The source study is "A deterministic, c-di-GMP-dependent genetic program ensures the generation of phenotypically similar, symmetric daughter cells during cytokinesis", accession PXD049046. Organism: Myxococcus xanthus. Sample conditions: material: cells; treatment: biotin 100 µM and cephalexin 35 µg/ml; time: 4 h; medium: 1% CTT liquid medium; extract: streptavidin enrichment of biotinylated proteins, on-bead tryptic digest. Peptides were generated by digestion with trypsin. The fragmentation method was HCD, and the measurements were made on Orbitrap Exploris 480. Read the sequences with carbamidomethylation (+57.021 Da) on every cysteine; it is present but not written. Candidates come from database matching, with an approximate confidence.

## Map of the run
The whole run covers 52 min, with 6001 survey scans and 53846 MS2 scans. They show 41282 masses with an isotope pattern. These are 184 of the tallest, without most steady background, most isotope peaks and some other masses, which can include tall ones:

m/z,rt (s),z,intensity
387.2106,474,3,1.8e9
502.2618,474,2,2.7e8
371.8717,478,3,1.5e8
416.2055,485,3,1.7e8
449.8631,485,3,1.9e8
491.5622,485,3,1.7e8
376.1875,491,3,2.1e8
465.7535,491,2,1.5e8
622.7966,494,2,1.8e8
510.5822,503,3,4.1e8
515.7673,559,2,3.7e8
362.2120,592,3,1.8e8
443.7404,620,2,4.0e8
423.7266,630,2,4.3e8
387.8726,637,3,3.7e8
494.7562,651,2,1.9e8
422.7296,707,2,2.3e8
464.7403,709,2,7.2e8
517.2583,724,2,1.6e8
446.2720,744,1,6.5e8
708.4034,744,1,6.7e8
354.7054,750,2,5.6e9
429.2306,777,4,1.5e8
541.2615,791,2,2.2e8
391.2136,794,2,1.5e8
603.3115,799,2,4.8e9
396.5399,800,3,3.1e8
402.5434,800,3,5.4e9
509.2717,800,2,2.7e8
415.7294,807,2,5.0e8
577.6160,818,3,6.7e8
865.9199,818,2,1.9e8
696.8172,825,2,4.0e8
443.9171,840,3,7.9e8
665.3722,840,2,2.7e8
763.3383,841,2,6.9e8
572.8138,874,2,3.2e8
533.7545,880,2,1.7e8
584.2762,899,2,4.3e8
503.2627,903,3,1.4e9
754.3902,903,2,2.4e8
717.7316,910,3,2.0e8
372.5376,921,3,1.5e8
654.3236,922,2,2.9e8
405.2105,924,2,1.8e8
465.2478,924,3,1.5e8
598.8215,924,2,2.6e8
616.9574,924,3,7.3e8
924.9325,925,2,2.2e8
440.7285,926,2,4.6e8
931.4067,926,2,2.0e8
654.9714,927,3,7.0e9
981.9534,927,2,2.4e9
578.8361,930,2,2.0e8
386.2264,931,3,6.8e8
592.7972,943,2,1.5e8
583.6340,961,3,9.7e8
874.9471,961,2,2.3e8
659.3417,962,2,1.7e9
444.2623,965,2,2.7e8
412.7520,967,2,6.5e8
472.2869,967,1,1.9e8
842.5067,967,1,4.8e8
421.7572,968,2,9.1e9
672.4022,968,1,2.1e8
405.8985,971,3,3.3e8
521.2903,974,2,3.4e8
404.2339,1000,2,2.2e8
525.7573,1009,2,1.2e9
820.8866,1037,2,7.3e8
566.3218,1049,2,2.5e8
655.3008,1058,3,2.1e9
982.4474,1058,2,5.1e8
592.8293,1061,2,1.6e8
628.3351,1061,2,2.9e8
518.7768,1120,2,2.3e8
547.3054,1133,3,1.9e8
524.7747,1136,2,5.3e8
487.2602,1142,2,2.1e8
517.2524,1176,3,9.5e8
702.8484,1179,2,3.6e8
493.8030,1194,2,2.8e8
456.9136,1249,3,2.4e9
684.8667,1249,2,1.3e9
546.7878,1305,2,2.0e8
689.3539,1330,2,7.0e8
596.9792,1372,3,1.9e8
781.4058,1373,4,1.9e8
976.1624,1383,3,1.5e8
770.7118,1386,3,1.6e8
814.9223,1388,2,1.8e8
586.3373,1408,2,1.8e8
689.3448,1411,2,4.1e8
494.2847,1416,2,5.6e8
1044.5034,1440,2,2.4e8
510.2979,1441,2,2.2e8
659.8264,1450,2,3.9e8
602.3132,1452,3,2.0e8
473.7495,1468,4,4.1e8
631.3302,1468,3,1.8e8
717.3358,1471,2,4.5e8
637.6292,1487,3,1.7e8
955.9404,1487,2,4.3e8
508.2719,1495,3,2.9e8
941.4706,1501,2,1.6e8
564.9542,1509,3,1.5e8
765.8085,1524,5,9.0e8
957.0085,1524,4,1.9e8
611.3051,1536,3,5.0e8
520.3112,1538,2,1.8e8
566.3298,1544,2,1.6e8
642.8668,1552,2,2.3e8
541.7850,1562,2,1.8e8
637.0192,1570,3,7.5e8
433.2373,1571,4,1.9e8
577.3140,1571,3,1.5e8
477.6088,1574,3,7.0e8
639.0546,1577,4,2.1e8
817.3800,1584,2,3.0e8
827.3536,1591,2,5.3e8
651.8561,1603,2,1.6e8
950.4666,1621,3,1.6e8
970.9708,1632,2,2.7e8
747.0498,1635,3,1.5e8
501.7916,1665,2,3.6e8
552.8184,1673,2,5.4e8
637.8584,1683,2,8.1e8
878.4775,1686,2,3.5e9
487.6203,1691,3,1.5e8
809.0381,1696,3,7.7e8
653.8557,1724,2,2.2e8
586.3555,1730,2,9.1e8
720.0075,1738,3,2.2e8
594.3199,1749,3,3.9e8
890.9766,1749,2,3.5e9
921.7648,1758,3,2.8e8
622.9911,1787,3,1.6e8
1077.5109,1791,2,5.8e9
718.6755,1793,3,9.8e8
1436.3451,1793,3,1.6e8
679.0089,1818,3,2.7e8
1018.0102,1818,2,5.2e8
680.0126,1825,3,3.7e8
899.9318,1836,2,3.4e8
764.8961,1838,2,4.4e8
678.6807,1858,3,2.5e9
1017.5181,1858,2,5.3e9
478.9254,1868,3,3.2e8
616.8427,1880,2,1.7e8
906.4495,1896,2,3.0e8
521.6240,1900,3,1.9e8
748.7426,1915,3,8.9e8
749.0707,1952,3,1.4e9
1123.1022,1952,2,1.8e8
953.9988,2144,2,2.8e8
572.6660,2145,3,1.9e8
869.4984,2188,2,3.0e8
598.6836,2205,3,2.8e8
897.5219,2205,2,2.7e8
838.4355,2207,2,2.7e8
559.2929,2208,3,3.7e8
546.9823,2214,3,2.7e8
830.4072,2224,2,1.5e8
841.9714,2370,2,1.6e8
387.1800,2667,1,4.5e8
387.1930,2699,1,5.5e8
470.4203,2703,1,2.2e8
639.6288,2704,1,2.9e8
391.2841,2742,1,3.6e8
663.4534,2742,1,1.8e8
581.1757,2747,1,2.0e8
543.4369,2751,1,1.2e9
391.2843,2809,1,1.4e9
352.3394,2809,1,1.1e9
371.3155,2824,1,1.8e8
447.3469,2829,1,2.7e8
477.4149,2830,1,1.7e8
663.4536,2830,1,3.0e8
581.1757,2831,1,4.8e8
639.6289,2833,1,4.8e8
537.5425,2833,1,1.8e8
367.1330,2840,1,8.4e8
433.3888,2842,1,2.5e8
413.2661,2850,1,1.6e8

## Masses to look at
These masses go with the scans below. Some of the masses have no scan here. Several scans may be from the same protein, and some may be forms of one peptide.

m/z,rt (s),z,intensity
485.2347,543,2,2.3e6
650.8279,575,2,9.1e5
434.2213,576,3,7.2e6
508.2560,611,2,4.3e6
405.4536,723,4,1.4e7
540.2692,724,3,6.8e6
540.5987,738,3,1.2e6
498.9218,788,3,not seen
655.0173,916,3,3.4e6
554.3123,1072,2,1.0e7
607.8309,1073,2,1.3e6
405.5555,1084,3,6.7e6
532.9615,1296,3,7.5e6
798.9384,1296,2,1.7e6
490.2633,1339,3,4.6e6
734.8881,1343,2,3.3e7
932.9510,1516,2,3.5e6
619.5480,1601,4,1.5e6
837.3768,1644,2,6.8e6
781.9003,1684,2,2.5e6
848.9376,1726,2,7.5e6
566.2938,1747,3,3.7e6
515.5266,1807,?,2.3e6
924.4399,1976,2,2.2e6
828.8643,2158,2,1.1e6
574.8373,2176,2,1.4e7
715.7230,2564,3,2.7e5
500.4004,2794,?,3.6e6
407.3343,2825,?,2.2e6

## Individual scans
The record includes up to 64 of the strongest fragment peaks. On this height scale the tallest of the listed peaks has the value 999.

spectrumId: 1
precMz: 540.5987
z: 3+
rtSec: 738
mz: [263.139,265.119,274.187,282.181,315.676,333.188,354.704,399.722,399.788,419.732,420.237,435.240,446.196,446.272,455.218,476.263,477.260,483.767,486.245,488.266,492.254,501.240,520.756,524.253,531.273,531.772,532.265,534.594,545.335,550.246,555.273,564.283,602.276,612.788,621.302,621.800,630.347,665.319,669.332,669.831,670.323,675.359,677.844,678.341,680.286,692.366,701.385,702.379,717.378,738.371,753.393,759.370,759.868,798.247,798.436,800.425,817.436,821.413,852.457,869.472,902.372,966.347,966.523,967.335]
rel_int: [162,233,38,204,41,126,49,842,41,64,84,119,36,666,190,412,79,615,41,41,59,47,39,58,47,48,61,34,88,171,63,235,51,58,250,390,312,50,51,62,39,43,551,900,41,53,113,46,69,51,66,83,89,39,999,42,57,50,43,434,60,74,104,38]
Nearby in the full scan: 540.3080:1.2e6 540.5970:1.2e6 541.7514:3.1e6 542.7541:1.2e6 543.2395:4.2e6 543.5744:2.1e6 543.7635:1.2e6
Annotated peaks:
ion	m/z
y6 2+	419.732
y8 2+	520.756
y9 2+	564.283
y10 2+	621.800
y11 2+	678.341
y12 2+	759.868
b2	265.119
y9-H2O 2+	555.273
y10-H2O 2+	612.788
y11-H2O 2+	669.332
y11-NH3 2+	669.831
precursor-H2O 3+	534.594
Hits:
1. TYLN(+0.98)SSDREHLQR - weak
2. TYLNSSDREHLQR via the M+1 peak - very weak
Source protein: Uncharacterized protein (HNV28_16240, A0A7Y4MRR7)

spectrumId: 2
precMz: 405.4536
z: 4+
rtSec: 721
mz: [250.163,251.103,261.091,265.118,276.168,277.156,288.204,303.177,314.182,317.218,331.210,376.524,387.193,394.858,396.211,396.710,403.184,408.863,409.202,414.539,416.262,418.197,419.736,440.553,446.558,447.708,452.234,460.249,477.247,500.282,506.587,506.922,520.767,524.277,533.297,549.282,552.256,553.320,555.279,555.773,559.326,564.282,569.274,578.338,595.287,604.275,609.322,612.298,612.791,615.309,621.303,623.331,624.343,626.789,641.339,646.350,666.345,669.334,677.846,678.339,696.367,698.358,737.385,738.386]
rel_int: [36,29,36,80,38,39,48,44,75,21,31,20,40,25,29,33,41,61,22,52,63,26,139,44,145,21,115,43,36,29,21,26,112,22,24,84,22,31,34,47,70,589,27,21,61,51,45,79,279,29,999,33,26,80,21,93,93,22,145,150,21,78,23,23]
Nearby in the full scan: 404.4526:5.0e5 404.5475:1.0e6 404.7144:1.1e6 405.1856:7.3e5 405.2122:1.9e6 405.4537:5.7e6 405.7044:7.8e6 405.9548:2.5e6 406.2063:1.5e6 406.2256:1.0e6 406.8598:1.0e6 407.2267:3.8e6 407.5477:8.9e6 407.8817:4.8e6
Annotated peaks:
ion	m/z
y2	303.177
y3	416.262
y4	553.320
y6 2+	419.736
y7 2+	477.247
y8 2+	520.767
y9 2+	564.282
y9 3+	376.524
y10 2+	621.303
y10 3+	414.539
y11 2+	677.846
y11 3+	452.234
y12 3+	506.587
b2	265.118
y9-H2O 2+	555.279
y9-NH3 2+	555.773
y10-H2O 2+	612.298
y10-NH3 2+	612.791
y11-NH3 2+	669.334
int. YL	277.156
y12 3+ 13C	506.922
Hits:
1. TYLNSSDREHLQR - very strong
Source protein: Uncharacterized protein (HNV28_16240, A0A7Y4MRR7)

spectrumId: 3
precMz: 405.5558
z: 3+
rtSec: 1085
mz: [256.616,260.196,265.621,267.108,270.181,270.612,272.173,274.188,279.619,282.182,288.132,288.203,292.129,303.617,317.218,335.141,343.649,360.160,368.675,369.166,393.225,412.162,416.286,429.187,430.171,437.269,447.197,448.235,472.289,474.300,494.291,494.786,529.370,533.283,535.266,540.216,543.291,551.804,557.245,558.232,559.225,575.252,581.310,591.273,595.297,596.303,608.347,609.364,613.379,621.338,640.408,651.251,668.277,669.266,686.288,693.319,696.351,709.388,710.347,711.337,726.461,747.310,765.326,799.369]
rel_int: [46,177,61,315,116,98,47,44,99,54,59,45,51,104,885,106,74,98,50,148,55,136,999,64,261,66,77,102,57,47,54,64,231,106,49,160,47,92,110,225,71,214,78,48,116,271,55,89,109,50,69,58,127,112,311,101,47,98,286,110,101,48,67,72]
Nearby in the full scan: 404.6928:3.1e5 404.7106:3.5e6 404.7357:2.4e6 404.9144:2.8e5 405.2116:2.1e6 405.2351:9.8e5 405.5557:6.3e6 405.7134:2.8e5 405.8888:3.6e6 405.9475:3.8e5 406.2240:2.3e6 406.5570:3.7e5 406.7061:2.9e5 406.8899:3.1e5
Annotated peaks:
ion	m/z
y2	260.196
y3	317.218
y4	416.286
y5	529.370
b2	267.108
b3	430.171
b4	558.232
b4 2+	279.619
b5	686.288
b5 2+	343.649
b6	799.369
y6-NH3	640.408
b3-H2O	412.162
b4-H2O	540.216
b4-H2O 2+	270.612
b5-H2O	668.277
b5-NH3	669.266
int. LVG	270.181
int. YQ	292.129
int. HYQ	429.187
int. HYQQ	557.245
Hits:
1. EHYQQLVGLK - very strong
Source protein: Uncharacterized protein (HNV28_16240, A0A7Y4MRR7)

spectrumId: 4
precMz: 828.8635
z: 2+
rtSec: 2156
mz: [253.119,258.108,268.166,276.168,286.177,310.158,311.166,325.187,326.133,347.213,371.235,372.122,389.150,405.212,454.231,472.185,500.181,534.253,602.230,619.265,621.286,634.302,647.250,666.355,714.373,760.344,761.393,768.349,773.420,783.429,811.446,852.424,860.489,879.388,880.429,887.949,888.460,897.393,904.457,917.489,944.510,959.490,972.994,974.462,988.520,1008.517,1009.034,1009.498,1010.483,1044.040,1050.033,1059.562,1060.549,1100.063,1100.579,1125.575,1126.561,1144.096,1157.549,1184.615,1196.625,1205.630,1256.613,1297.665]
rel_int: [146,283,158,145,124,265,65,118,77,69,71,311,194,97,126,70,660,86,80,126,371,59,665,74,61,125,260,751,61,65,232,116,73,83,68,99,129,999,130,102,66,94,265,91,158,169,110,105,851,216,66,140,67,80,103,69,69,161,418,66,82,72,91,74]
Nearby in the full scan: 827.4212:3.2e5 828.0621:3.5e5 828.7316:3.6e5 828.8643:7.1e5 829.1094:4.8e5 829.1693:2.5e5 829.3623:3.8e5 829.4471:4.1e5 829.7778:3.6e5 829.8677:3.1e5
Annotated peaks:
ion	m/z
y2	276.168
y3	405.212
y4	534.253
y5	621.286
y6	768.349
y7	897.393
y8	1010.483
y9	1157.549
b3	372.122
b4	500.181
b5	647.250
b6	760.344
y7-H2O	879.388
y10-H2O 2+	634.302
a4	472.185
int. EQ	258.108
int. MEQ	389.150
Hits:
1. (-17.03)-QMEQFLEFSEETR - very strong
Source protein: Uncharacterized protein (HNV28_16240, A0A7Y4MRR7)
Looks chimeric with: VVSLAAGLASATFTHAAGVPAVFDGR (3+, m/z 829.11): b3 286.177, y7 761.393, y9 917.489, y10 988.520, y11 1059.562, y12 1196.625, y13 1297.665

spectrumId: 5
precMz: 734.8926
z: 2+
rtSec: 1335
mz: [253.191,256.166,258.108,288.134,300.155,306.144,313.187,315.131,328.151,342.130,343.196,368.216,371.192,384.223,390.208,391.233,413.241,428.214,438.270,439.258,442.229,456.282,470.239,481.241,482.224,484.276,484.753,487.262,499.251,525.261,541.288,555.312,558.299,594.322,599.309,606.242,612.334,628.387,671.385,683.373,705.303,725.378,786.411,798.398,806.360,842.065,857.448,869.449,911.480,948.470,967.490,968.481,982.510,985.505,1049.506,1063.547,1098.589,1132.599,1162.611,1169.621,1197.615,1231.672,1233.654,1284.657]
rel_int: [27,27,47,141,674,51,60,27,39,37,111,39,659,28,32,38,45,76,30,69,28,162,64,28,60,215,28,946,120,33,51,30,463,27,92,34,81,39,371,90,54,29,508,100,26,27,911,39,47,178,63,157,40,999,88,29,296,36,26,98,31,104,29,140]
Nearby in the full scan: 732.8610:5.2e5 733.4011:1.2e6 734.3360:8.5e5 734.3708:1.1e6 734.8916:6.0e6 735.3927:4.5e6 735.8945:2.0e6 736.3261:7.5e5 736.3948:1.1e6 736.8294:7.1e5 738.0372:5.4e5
Annotated peaks:
ion	m/z
y3	390.208
y4	487.262
y5	558.299
y6	671.385
y7	786.411
y8	857.448
y9	985.505
y10	1098.589
y11	1169.621
y12	1284.657
b3	300.155
b4	371.192
b5	484.276
b6	612.334
b7	683.373
b8	798.398
b9	911.480
y4-NH3	470.239
y9-H2O	967.490
y9-NH3	968.481
y10-NH3 2+	541.288
b6-H2O	594.322
a4	343.196
a5	456.282
int. ALQ	313.187
int. QAD	315.131
int. ALQA	384.223
int. LDAL	413.241
int. DALQ	428.214
Hits:
1. ALDALQADLAPSQR - very strong
Source protein: Uncharacterized protein (HNV28_16240, A0A7Y4MRR7)

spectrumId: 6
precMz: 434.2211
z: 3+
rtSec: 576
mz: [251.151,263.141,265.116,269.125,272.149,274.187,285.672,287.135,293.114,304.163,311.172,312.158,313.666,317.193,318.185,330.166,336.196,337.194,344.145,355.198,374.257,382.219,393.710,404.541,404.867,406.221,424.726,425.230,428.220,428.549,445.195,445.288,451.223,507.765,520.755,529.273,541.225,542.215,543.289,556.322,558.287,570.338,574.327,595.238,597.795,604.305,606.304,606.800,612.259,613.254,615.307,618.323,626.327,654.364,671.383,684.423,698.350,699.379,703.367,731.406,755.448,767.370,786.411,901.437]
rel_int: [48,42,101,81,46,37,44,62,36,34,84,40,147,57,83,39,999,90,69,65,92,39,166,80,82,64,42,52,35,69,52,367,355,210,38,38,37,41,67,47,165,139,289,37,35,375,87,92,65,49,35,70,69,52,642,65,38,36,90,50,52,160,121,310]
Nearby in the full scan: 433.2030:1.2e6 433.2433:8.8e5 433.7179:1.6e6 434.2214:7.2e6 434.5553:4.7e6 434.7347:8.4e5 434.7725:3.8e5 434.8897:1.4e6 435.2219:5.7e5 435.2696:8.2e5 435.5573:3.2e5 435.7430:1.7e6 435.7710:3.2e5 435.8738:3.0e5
Annotated peaks:
ion	m/z
y4	445.288
y5	574.327
y6	671.383
y6 2+	336.196
y7	786.411
y7 2+	393.710
y8	901.437
y8 2+	451.223
y9 2+	507.765
y10 2+	558.287
y11 2+	615.307
b3	287.135
y5-H2O	556.322
y6-NH3	654.364
y11-H2O 2+	606.304
y11-NH3 2+	606.800
b3-H2O	269.125
b6-H2O	612.259
b6-NH3	613.254
precursor-H2O 3+	428.220
precursor-NH3 3+	428.549
int. TLD	330.166
int. LDD	344.145
int. TLDD	445.195
Hits:
1. ANTLDDPEAARK - very strong
Source protein: Uncharacterized protein (HNV28_16240, A0A7Y4MRR7)

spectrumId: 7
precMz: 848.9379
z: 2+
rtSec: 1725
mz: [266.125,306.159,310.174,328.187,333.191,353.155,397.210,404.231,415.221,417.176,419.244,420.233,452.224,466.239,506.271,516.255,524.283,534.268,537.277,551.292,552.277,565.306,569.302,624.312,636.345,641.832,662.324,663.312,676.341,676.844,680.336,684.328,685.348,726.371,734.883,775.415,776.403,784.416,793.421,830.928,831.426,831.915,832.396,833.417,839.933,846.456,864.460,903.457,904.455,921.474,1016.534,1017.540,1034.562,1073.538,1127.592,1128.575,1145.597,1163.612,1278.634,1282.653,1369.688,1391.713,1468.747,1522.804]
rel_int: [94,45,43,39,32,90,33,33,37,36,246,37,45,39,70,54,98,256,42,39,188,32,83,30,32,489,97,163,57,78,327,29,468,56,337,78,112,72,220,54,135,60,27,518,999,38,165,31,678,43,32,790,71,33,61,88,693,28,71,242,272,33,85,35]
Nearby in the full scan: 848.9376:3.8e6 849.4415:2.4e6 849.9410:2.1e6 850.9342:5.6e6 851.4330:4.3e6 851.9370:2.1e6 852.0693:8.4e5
Annotated peaks:
ion	m/z
y2	306.159
y3	419.244
y4	534.268
y5	663.312
y6	776.403
y7	833.417
y8	904.455
y9	1017.540
y10	1145.597
y11	1282.653
y11 2+	641.832
y12	1369.688
y12 2+	685.348
y13	1468.747
y13 2+	734.883
y14 2+	784.416
b3	328.187
b4	415.221
b5	552.277
b6	680.336
b7	793.421
b7 2+	397.210
b8	864.460
b9	921.474
b10	1034.562
b11	1163.612
b12	1278.634
b13	1391.713
y4-H2O	516.255
y10-H2O	1127.592
y10-NH3	1128.575
y12-H2O 2+	676.341
y13-NH3 2+	726.371
b3-H2O	310.174
b6-H2O	662.324
b7-H2O	775.415
a5	524.283
precursor-H2O 2+	839.933
int. HQ	266.125
int. SHQ	353.155
int. VSHQ	452.224
int. SHQL	466.239
y12-H2O 2+ 13C	676.844
Hits:
1. EVVSHQLAGIEDLMR - very strong
Source protein: Uncharacterized protein (HNV28_16240, A0A7Y4MRR7)

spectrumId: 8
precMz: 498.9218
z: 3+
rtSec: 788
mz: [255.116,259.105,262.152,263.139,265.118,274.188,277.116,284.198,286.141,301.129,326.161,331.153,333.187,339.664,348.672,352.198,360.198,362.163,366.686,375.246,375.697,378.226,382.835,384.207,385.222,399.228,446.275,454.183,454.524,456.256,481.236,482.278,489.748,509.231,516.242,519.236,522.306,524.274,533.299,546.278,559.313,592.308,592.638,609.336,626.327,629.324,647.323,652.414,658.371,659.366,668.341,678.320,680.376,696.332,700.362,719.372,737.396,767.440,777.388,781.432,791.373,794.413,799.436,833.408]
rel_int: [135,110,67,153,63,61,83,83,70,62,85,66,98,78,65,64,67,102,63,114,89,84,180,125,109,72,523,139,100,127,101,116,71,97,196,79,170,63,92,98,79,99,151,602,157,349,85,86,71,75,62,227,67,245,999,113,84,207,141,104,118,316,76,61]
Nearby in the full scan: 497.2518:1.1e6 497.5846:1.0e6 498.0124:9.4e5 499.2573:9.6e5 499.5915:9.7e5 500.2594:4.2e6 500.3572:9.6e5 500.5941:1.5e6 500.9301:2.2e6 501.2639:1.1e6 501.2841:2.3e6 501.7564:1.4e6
Annotated peaks:
ion	m/z
y4	516.242
y5	629.324
y6	700.362
y7	799.436
b3	352.198
b4	481.236
b6	696.332
b6 2+	348.672
b6-H2O	678.320
b6-H2O 2+	339.664
b7-H2O	777.388
b10-H2O 2+	559.313
a6	668.341
int. VAI	284.198
int. IRD	385.222
int. AIRD	456.256
Hits:
1. LTHEQSVAIRDPE - very strong
Source protein: Uncharacterized protein (HNV28_16240, A0A7Y4MRR7)

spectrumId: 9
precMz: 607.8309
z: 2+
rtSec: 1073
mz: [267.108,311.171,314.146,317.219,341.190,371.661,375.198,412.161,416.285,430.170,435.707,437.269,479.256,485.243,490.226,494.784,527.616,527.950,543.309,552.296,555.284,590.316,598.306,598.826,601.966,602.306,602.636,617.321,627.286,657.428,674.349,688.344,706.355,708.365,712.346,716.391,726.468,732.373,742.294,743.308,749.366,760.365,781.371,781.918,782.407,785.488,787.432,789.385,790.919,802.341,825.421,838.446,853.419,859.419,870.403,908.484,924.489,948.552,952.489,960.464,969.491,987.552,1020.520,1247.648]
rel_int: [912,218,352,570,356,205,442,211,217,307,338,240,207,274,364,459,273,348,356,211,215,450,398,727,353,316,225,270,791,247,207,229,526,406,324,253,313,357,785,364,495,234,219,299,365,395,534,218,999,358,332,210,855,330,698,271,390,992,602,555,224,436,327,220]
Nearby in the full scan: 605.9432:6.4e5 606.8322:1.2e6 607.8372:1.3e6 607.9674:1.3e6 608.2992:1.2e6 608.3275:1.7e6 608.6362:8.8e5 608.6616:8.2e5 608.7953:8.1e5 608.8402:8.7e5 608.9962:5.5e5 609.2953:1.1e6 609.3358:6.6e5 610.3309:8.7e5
The same neutral mass as scan 3, in a different charge state and at about the same time. The peaks in common include scan 3's b2, b3, y3 and y4.
Annotated peaks:
ion	m/z
y3	317.219
y4	416.285
y6	657.428
y7	785.488
y8	948.552
y9 2+	543.309
b2	267.108
b3	430.170
b3-H2O	412.161
precursor-H2O 2+	598.826
Hits:
1. EHYQQLVGLK - very strong
Source protein: Uncharacterized protein (HNV28_16240, A0A7Y4MRR7)
Looks chimeric with: ARFETTFVKDHDEAR (3+, m/z 607.97): y3 375.198, y4 490.226, y5 627.286, b6 706.355, b7 853.419, y7 870.403, b8 952.489

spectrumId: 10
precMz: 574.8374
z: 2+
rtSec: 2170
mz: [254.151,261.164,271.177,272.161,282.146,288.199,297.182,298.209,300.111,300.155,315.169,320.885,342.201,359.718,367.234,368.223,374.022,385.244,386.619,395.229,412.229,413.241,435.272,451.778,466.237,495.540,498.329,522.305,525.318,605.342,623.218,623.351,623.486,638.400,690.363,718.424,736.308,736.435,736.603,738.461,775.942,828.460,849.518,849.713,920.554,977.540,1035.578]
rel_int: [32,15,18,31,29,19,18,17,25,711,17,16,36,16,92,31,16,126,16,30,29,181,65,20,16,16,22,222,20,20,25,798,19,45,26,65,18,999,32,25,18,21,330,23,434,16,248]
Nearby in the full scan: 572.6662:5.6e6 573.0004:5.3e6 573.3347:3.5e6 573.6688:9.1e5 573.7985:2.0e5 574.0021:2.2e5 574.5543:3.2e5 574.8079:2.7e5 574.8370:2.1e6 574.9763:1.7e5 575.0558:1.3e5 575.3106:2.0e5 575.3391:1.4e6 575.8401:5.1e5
Annotated peaks:
ion	m/z
y2	288.199
y3	435.272
y4	522.305
y5	623.351
y6	736.435
y7	849.518
y8	920.554
y9	1035.578
b3	300.155
b4	413.241
y2-NH3	271.177
y5-H2O	605.342
y6-H2O	718.424
y6-H2O 2+	359.718
y8-H2O 2+	451.778
b3-H2O	282.146
b4-H2O	395.229
a3	272.161
a4	385.244
Hits:
1. LDALLTSFLR - very strong
Source protein: Uncharacterized protein (HNV28_16240, A0A7Y4MRR7)

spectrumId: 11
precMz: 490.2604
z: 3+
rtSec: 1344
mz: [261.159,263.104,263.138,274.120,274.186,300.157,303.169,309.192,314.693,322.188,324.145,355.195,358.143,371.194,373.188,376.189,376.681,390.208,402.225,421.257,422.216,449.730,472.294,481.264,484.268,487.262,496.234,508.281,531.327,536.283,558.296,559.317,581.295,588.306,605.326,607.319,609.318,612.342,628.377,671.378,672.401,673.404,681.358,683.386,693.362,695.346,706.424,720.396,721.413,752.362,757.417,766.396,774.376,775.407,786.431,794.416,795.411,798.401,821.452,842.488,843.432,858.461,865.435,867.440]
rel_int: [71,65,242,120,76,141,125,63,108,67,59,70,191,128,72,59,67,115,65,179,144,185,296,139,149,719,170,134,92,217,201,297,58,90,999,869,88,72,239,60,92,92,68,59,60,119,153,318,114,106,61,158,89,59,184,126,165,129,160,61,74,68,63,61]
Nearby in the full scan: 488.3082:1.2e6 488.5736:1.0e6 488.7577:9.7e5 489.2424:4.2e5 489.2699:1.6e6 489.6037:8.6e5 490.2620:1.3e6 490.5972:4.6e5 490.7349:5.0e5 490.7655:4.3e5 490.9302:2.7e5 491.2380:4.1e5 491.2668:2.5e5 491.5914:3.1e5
Same neutral mass as scan 5, in a different charge state and at about the same time. The peaks in common include that scan's b4, b5, b6, b8, y3, y4, y5 and y6.
Annotated peaks:
ion	m/z
y3	390.208
y4	487.262
y5	558.296
y6	671.378
b3	300.157
b4	371.194
b5	484.268
b6	612.342
b8	798.401
y3-NH3	373.188
Hits:
1. ALDALQADLAPSQR - strong
Source protein: Uncharacterized protein (HNV28_16240, A0A7Y4MRR7)
Looks chimeric with: HVVCIANLSPTVR (3+, m/z 489.27): y2 274.186, b4 496.234, y5 559.317, b5 609.318, y6 672.401

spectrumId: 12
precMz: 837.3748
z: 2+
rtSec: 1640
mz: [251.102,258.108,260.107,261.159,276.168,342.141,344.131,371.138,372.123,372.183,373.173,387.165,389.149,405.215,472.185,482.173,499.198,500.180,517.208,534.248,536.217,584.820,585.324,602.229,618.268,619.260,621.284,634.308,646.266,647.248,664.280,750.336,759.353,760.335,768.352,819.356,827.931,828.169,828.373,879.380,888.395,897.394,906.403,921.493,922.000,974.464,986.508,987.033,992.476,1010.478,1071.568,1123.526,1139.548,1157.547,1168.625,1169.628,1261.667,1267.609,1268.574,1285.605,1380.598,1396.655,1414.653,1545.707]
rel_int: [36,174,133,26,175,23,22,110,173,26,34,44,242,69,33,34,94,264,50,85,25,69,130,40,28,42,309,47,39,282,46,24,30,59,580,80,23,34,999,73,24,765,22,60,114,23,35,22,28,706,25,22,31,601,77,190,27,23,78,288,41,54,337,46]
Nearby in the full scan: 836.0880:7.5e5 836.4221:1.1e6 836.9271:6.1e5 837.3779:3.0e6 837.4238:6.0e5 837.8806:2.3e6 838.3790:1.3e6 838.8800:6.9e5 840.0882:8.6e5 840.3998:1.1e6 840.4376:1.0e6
Relative to scan 4, the neutral mass is about 17.02 Da heavier. Recurring here: scan 4's y2, y4, y5, y6, y7, y8 and y9. Shifted by that mass: that scan's b3 to 389.149, b4 to 517.208, b5 to 664.280.
Annotated peaks:
ion	m/z
y2	276.168
y4	534.248
y5	621.284
y6	768.352
y7	897.394
y8	1010.478
y9	1157.547
y10	1285.605
y11	1414.653
b2	260.107
b3	389.149
b4	517.208
b5	664.280
b7	906.403
y6-H2O	750.336
y7-H2O	879.380
y8-H2O	992.476
y10-NH3	1268.574
b3-H2O	371.138
b3-NH3	372.123
b4-H2O	499.198
b4-NH3	500.180
b5-H2O	646.266
b5-NH3	647.248
b6-H2O	759.353
b6-NH3	760.335
b7-H2O	888.395
precursor-H2O 2+	828.373
int. EQ	258.108
int. FL	261.159
int. MEQF	536.217
Hits:
1. QMEQFLEFSEETR - very strong
Source protein: Uncharacterized protein (HNV28_16240, A0A7Y4MRR7)

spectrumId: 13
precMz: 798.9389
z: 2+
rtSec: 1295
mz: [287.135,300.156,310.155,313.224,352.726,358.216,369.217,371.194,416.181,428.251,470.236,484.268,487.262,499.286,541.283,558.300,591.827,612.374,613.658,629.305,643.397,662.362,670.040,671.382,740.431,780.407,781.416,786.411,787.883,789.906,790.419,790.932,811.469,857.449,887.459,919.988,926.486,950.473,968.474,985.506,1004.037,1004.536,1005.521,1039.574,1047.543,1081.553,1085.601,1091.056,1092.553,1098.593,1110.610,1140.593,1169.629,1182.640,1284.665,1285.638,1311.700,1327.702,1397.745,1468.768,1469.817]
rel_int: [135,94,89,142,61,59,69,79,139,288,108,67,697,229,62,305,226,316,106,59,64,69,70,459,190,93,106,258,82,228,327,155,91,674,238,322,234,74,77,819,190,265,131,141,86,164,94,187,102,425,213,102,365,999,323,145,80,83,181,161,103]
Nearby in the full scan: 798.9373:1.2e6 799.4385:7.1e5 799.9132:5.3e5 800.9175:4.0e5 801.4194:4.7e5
Relative to scan 5, the neutral mass is about 128.09 Da heavier. The peaks in common include scan 5's y5, y6, y7, y8, y9, y10, y11 and y12. Moved by the same mass: that scan's b3 to 428.251 (b4 here), b4 to 499.286 (b5 here), b5 to 612.374 (b6 here), b6 to 740.431 (b7 here), b7 to 811.469 (b8 here).
Annotated peaks:
ion	m/z
y4	487.262
y5	558.300
y6	671.382
y7	786.411
y8	857.449
y9	985.506
y10	1098.593
y11	1169.629
y12	1284.665
y13	1397.745
y14	1468.768
b3	313.224
b4	428.251
b5	499.286
b6	612.374
b7	740.431
b8	811.469
b9	926.486
b10	1039.574
b11	1110.610
y4-NH3	470.236
y9-NH3	968.474
precursor-NH3 2+	790.419
int. ALD	300.156
int. ALDA	371.194
Hits:
1. KALDALQADLAPSQR - very strong
Source protein: Uncharacterized protein (HNV28_16240, A0A7Y4MRR7)

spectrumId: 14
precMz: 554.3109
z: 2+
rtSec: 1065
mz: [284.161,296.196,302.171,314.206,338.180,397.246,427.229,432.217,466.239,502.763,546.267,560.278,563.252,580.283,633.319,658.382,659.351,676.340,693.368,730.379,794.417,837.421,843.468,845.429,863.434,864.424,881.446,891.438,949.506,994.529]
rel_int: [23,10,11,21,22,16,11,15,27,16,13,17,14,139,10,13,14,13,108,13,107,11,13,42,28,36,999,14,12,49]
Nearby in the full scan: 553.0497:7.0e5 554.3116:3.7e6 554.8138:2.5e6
Annotated peaks:
ion	m/z
y2	338.180
y3	466.239
y4	580.283
y5	693.368
y6	794.417
y7	881.446
y8	994.529
b3	314.206
y4-NH3	563.252
y5-NH3	676.340
y7-H2O	863.434
y7-NH3	864.424
y7-H2O 2+	432.217
b3-H2O	296.196
b4-H2O	397.246
int. IST-H2O	284.161
int. IST	302.171
Hits:
1. LISTLNQYR - very strong
Source protein: Uncharacterized protein (HNV28_16240, A0A7Y4MRR7)

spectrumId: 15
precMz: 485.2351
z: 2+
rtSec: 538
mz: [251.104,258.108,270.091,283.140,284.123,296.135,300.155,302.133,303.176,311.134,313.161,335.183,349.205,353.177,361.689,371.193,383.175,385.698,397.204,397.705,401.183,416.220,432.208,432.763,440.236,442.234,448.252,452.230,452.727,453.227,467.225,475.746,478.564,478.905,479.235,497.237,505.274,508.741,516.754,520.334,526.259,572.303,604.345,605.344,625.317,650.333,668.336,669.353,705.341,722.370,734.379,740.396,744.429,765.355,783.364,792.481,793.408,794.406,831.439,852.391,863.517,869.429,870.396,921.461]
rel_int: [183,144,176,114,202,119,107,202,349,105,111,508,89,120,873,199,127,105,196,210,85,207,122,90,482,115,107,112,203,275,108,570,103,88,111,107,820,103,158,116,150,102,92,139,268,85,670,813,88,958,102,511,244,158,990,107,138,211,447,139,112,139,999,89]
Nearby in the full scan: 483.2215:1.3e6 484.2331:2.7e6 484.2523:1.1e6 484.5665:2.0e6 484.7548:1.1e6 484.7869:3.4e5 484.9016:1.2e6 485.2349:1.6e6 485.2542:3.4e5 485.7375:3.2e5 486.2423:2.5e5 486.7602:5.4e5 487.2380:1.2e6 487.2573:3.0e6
Annotated peaks:
ion	m/z
y4	448.252
y5	505.274
y6	668.336
y7	783.364
y8	870.396
b3	302.133
y7-H2O	765.355
y8-H2O	852.391
b3-H2O	284.123
Hits:
1. VSDYGTATR - very strong
Source protein: Uncharacterized protein (MXAN_7212, Q1CW98)
Looks chimeric with: VEAPAEQPK (2+, m/z 484.76): b3 300.155, y5 572.303, y6 669.353, y7 740.396

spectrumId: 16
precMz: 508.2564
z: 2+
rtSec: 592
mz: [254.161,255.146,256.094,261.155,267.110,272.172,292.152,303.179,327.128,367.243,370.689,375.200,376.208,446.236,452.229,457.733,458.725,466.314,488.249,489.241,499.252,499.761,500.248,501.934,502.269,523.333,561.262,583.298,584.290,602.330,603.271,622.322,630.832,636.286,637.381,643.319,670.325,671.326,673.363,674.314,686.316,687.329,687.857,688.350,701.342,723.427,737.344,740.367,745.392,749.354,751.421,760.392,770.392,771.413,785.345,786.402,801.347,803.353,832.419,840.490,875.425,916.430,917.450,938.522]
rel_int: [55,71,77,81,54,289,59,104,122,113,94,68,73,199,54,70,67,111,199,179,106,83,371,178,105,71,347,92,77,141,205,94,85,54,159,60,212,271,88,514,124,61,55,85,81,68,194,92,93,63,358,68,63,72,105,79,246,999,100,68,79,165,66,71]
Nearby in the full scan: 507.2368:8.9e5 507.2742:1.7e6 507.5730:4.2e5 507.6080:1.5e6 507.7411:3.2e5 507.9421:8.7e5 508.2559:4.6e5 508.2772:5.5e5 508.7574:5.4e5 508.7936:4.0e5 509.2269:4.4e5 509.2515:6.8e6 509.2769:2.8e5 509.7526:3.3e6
Annotated peaks:
ion	m/z
y2	272.172
y4	488.249
y5	603.271
y6	674.314
y7	803.353
y8	916.430
y8 2+	458.725
y2-NH3	255.146
y7-H2O	785.345
precursor-H2O 2+	499.252
Hits:
1. VLEADSEPR - very strong
Source protein: Uncharacterized protein (HNV28_16240, A0A7Y4MRR7)
Looks chimeric with: RPLVGNNVSHANNK (3+, m/z 507.27): b2 254.161, y2 261.155, b3 367.243, y3 375.200, y4 446.236, b4 466.314, b5 523.333, y5 583.298, b6 637.381, y6 670.325, b7 751.421

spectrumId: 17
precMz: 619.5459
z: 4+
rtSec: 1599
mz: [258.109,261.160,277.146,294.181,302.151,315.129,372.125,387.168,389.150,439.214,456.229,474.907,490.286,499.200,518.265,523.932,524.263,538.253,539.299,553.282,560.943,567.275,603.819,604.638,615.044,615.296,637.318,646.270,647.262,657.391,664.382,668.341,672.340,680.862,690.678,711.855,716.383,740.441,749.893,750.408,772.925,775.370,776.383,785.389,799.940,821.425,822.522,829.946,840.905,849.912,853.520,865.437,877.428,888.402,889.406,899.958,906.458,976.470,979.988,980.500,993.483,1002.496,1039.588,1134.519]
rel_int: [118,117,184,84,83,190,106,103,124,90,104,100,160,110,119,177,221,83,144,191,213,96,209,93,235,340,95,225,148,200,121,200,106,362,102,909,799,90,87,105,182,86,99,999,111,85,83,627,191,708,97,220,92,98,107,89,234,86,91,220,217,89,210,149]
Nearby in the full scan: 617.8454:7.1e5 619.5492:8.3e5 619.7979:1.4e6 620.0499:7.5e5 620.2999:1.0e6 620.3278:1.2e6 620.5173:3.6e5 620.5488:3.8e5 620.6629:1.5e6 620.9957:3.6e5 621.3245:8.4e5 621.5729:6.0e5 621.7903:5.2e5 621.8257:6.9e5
Annotated peaks:
ion	m/z
y4	456.229
y5	553.282
y5 2+	277.146
y10 2+	539.299
y11 2+	603.819
y12 2+	668.341
y13 2+	711.855
y13 3+	474.907
y14 2+	785.389
y14 3+	523.932
y15 2+	849.912
y16 2+	906.458
y16 3+	604.638
y17 2+	979.988
b3	389.150
y14-H2O 2+	776.383
y15-H2O 2+	840.905
b3-NH3	372.125
b4-H2O	499.200
b5-H2O	646.270
precursor-H2O 4+	615.044
precursor-NH3 4+	615.296
int. EQ	258.109
int. FL	261.160
y14 3+ 13C	524.263
Hits:
1. QMEQFLEFSEETRGPLPHGSR - very strong
Source protein: Uncharacterized protein (HNV28_16240, A0A7Y4MRR7)

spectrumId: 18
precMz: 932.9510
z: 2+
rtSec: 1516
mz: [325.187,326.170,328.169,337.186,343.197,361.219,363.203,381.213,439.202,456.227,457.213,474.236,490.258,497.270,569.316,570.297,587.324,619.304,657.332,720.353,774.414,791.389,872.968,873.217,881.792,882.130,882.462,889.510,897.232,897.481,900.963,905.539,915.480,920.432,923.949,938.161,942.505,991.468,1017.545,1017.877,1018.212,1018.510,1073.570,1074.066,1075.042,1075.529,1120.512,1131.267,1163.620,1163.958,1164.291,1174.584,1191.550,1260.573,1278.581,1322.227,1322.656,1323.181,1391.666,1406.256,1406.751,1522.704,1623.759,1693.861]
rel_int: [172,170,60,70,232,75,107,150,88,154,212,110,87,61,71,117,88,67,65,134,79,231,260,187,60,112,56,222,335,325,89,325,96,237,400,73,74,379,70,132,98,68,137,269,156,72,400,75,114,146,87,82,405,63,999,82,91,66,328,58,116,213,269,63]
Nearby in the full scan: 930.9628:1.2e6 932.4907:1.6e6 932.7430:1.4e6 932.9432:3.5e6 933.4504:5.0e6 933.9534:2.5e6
Annotated peaks:
ion	m/z
y3	361.219
y4	490.258
y5	619.304
y6	720.353
y7	791.389
y8	920.432
y9	991.468
y10	1120.512
y11	1191.550
y12	1278.581
y13	1391.666
y14	1522.704
y15	1623.759
b3	343.197
b4	474.236
b5	587.324
y12-H2O	1260.573
b3-H2O	325.187
b3-NH3	326.170
b4-H2O	456.227
b4-NH3	457.213
b5-H2O	569.316
b5-NH3	570.297
b6-NH3	657.332
precursor-H2O 2+	923.949
Hits:
1. QLTMLSAEAEATEESVR - very strong
Source protein: Uncharacterized protein (HNV28_16240, A0A7Y4MRR7)

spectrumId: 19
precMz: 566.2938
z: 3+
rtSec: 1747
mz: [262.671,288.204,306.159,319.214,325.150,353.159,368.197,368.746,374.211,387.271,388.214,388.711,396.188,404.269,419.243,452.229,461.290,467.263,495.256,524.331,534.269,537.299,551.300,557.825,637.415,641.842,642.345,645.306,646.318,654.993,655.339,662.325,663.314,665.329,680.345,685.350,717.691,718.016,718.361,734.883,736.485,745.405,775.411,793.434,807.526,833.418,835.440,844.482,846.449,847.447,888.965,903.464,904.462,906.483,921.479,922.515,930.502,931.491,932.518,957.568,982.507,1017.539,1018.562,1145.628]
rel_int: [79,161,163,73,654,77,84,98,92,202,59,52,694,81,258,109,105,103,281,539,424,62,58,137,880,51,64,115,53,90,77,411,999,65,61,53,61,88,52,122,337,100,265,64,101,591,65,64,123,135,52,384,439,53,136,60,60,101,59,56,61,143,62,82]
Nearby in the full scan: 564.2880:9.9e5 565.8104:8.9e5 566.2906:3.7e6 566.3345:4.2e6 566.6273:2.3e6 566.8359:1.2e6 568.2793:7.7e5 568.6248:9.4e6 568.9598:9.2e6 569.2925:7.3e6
The same neutral mass as scan 7, at another charge and at about the same time. The peaks in common include scan 7's y3, y4, y5, y7, y8, y9, y12 2+ and y13 2+.
Annotated peaks:
ion	m/z
y2	306.159
y3	419.243
y4	534.269
y5	663.314
y7	833.418
y8	904.462
y9	1017.539
y12 2+	685.350
y13 2+	734.883
b6	680.345
b9	921.479
y5-H2O	645.306
b6-H2O	662.325
b7-H2O	775.411
b7-H2O 2+	388.214
b8-H2O	846.449
b9-H2O	903.464
int. SHQ	353.159
Hits:
1. EVVSHQLAGIEDLMR - very strong
Source protein: Uncharacterized protein (HNV28_16240, A0A7Y4MRR7)

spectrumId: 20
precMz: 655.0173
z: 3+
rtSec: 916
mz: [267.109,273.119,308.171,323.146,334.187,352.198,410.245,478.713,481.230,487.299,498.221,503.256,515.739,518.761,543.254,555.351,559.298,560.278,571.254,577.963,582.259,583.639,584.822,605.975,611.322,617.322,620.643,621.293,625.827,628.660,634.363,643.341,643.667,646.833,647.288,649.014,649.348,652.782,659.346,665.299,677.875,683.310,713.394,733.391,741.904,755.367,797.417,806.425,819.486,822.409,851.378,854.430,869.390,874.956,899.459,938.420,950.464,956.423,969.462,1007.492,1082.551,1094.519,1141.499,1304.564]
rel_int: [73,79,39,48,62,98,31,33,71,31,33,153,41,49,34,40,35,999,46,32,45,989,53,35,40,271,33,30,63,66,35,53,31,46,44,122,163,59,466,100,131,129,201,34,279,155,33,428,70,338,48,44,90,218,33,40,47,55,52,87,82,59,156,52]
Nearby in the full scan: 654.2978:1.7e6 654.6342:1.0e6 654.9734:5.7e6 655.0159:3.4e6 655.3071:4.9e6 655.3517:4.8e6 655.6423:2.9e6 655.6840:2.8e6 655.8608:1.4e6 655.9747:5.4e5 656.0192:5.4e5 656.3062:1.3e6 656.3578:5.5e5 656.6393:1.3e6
Annotated peaks:
ion	m/z
y4	487.299
y6	713.394
y10 2+	584.822
y11 2+	634.363
y12 2+	677.875
y13 2+	741.904
y14 2+	806.425
y15 2+	874.956
y15 3+	583.639
y16 3+	617.322
b3	352.198
b11 2+	625.827
y13-NH3 2+	733.391
y14-H2O 2+	797.417
b3-H2O	334.187
precursor-H2O 3+	649.014
precursor-H2O 3+ 13C	649.348
Hits:
1. LTHEQSVAIRDPEVVNR - very strong
Source protein: Uncharacterized protein (HNV28_16240, A0A7Y4MRR7)
Looks chimeric with: NAHSATTWSGQYVGGAEAR (3+, m/z 654.97): b3 323.146, y5 503.256, y6 560.278, b6 582.259, y7 659.346, b7 683.310, y8 822.409, b8 869.390, y9 950.464, b9 956.423, y10 1007.492, y11 1094.519, b11 1141.499, b12 1304.564

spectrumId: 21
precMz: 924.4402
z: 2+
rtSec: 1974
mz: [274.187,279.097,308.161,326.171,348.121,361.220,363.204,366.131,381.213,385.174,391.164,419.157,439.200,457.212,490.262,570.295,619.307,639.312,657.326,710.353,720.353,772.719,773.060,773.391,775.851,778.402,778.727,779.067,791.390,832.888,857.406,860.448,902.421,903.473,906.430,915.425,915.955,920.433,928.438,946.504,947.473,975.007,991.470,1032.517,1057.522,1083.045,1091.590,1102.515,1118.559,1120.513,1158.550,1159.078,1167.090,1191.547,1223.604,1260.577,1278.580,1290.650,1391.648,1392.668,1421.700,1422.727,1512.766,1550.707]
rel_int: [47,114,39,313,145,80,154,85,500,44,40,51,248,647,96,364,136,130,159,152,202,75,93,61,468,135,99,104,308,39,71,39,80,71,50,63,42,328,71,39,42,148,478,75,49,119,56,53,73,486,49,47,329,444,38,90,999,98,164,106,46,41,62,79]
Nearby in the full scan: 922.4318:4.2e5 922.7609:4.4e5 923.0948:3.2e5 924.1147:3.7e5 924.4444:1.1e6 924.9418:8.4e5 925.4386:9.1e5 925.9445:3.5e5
Relative to scan 18, the neutral mass is about 17.02 Da lighter. Recurring here: scan 18's y5, y6, y7, y8, y9, y10, y11 and y12. Moved by the same mass: that scan's b3 to 326.171, b4 to 457.212, b5 to 570.295.
Annotated peaks:
ion	m/z
y2	274.187
y3	361.220
y4	490.262
y5	619.307
y6	720.353
y7	791.390
y8	920.433
y9	991.470
y10	1120.513
y11	1191.547
y12	1278.580
b3	326.171
b4	457.212
b5	570.295
b6	657.326
b8	857.406
b9	928.438
y8-H2O	902.421
y12-H2O	1260.577
b3-H2O	308.161
b4-H2O	439.200
b6-H2O	639.312
b7-H2O	710.353
precursor-H2O 2+	915.425
Hits:
1. (-17.03)-QLTMLSAEAEATEESVR - very strong
Source protein: Uncharacterized protein (HNV28_16240, A0A7Y4MRR7)

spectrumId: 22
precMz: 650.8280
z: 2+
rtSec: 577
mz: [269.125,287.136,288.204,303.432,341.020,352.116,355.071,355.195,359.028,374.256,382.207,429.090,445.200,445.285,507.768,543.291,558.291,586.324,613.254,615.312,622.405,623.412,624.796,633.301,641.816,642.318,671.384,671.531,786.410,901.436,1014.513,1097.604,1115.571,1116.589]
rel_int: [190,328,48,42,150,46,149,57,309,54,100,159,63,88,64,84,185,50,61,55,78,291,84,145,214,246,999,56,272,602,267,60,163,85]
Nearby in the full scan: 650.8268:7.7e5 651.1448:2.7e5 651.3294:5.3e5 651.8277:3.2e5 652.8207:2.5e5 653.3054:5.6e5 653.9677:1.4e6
The same neutral mass as scan 6, at another charge and at about the same time. The peaks in common include scan 6's b3, y4, y6, y7, y8, y9 2+, y10 2+ and y11 2+.
Annotated peaks:
ion	m/z
y3	374.256
y4	445.285
y6	671.384
y7	786.410
y8	901.436
y9	1014.513
y9 2+	507.768
y10	1115.571
y10 2+	558.291
y11 2+	615.312
b3	287.136
b3-H2O	269.125
b4-H2O	382.207
b6-NH3	613.254
precursor-H2O 2+	641.816
precursor-NH3 2+	642.318
Hits:
1. ANTLDDPEAARK - very strong
Source protein: Uncharacterized protein (HNV28_16240, A0A7Y4MRR7)

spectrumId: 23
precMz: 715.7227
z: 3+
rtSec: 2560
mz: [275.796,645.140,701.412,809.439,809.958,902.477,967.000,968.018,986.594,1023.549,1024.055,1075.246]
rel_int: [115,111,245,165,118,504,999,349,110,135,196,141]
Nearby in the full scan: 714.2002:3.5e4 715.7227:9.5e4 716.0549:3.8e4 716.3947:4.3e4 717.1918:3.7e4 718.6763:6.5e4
Annotated peaks:
ion	m/z
y12 2+	701.412
y14 2+	809.439
y16 2+	902.477
y17 2+	967.000
y18 2+	1023.549
y18 2+ 13C	1024.055
Hits:
1. VLEADSEPRLDALLTSFLR - strong
Source protein: Uncharacterized protein (HNV28_16240, A0A7Y4MRR7)

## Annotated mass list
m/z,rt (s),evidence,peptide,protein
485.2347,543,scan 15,VSDYGTATR,Uncharacterized protein (Q1CW98)
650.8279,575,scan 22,ANTLDDPEAARK,Uncharacterized protein (A0A7Y4MRR7)
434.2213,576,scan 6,ANTLDDPEAARK,Uncharacterized protein (A0A7Y4MRR7)
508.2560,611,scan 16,VLEADSEPR,Uncharacterized protein (A0A7Y4MRR7)
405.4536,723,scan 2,TYLNSSDREHLQR,Uncharacterized protein (A0A7Y4MRR7)
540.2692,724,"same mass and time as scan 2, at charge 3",TYLNSSDREHLQR,Uncharacterized protein (A0A7Y4MRR7)
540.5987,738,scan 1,TYLN(+0.98)SSDREHLQR (uncertain),Uncharacterized protein (A0A7Y4MRR7)
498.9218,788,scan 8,LTHEQSVAIRDPE,Uncharacterized protein (A0A7Y4MRR7)
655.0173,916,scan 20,LTHEQSVAIRDPEVVNR,Uncharacterized protein (A0A7Y4MRR7)
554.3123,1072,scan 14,LISTLNQYR,Uncharacterized protein (A0A7Y4MRR7)
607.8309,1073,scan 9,EHYQQLVGLK,Uncharacterized protein (A0A7Y4MRR7)
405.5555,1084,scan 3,EHYQQLVGLK,Uncharacterized protein (A0A7Y4MRR7)
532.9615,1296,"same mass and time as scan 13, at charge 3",KALDALQADLAPSQR,Uncharacterized protein (A0A7Y4MRR7)
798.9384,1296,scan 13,KALDALQADLAPSQR,Uncharacterized protein (A0A7Y4MRR7)
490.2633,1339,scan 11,ALDALQADLAPSQR,Uncharacterized protein (A0A7Y4MRR7)
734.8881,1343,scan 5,ALDALQADLAPSQR,Uncharacterized protein (A0A7Y4MRR7)
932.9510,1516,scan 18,QLTMLSAEAEATEESVR,Uncharacterized protein (A0A7Y4MRR7)
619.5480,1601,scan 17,QMEQFLEFSEETRGPLPHGSR,Uncharacterized protein (A0A7Y4MRR7)
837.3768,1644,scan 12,QMEQFLEFSEETR,Uncharacterized protein (A0A7Y4MRR7)
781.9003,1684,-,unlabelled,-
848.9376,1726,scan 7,EVVSHQLAGIEDLMR,Uncharacterized protein (A0A7Y4MRR7)
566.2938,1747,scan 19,EVVSHQLAGIEDLMR,Uncharacterized protein (A0A7Y4MRR7)
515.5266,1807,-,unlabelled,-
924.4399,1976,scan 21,(-17.03)-QLTMLSAEAEATEESVR,Uncharacterized protein (A0A7Y4MRR7)
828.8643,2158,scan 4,(-17.03)-QMEQFLEFSEETR,Uncharacterized protein (A0A7Y4MRR7)
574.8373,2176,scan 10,LDALLTSFLR,Uncharacterized protein (A0A7Y4MRR7)
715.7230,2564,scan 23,VLEADSEPRLDALLTSFLR,Uncharacterized protein (A0A7Y4MRR7)
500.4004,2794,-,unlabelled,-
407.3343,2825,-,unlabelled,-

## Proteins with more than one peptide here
- Scans 1, 2, 3, 4, 5, 6, 7, 8, 9, 10, 11, 12, 13, 14, 16, 17, 18, 19, 20, 21, 22 and 23: 15 peptides of Uncharacterized protein (HNV28_16240, A0A7Y4MRR7). These scans cover residues 63-98, 113-153 and 196-265 of its 267 residues.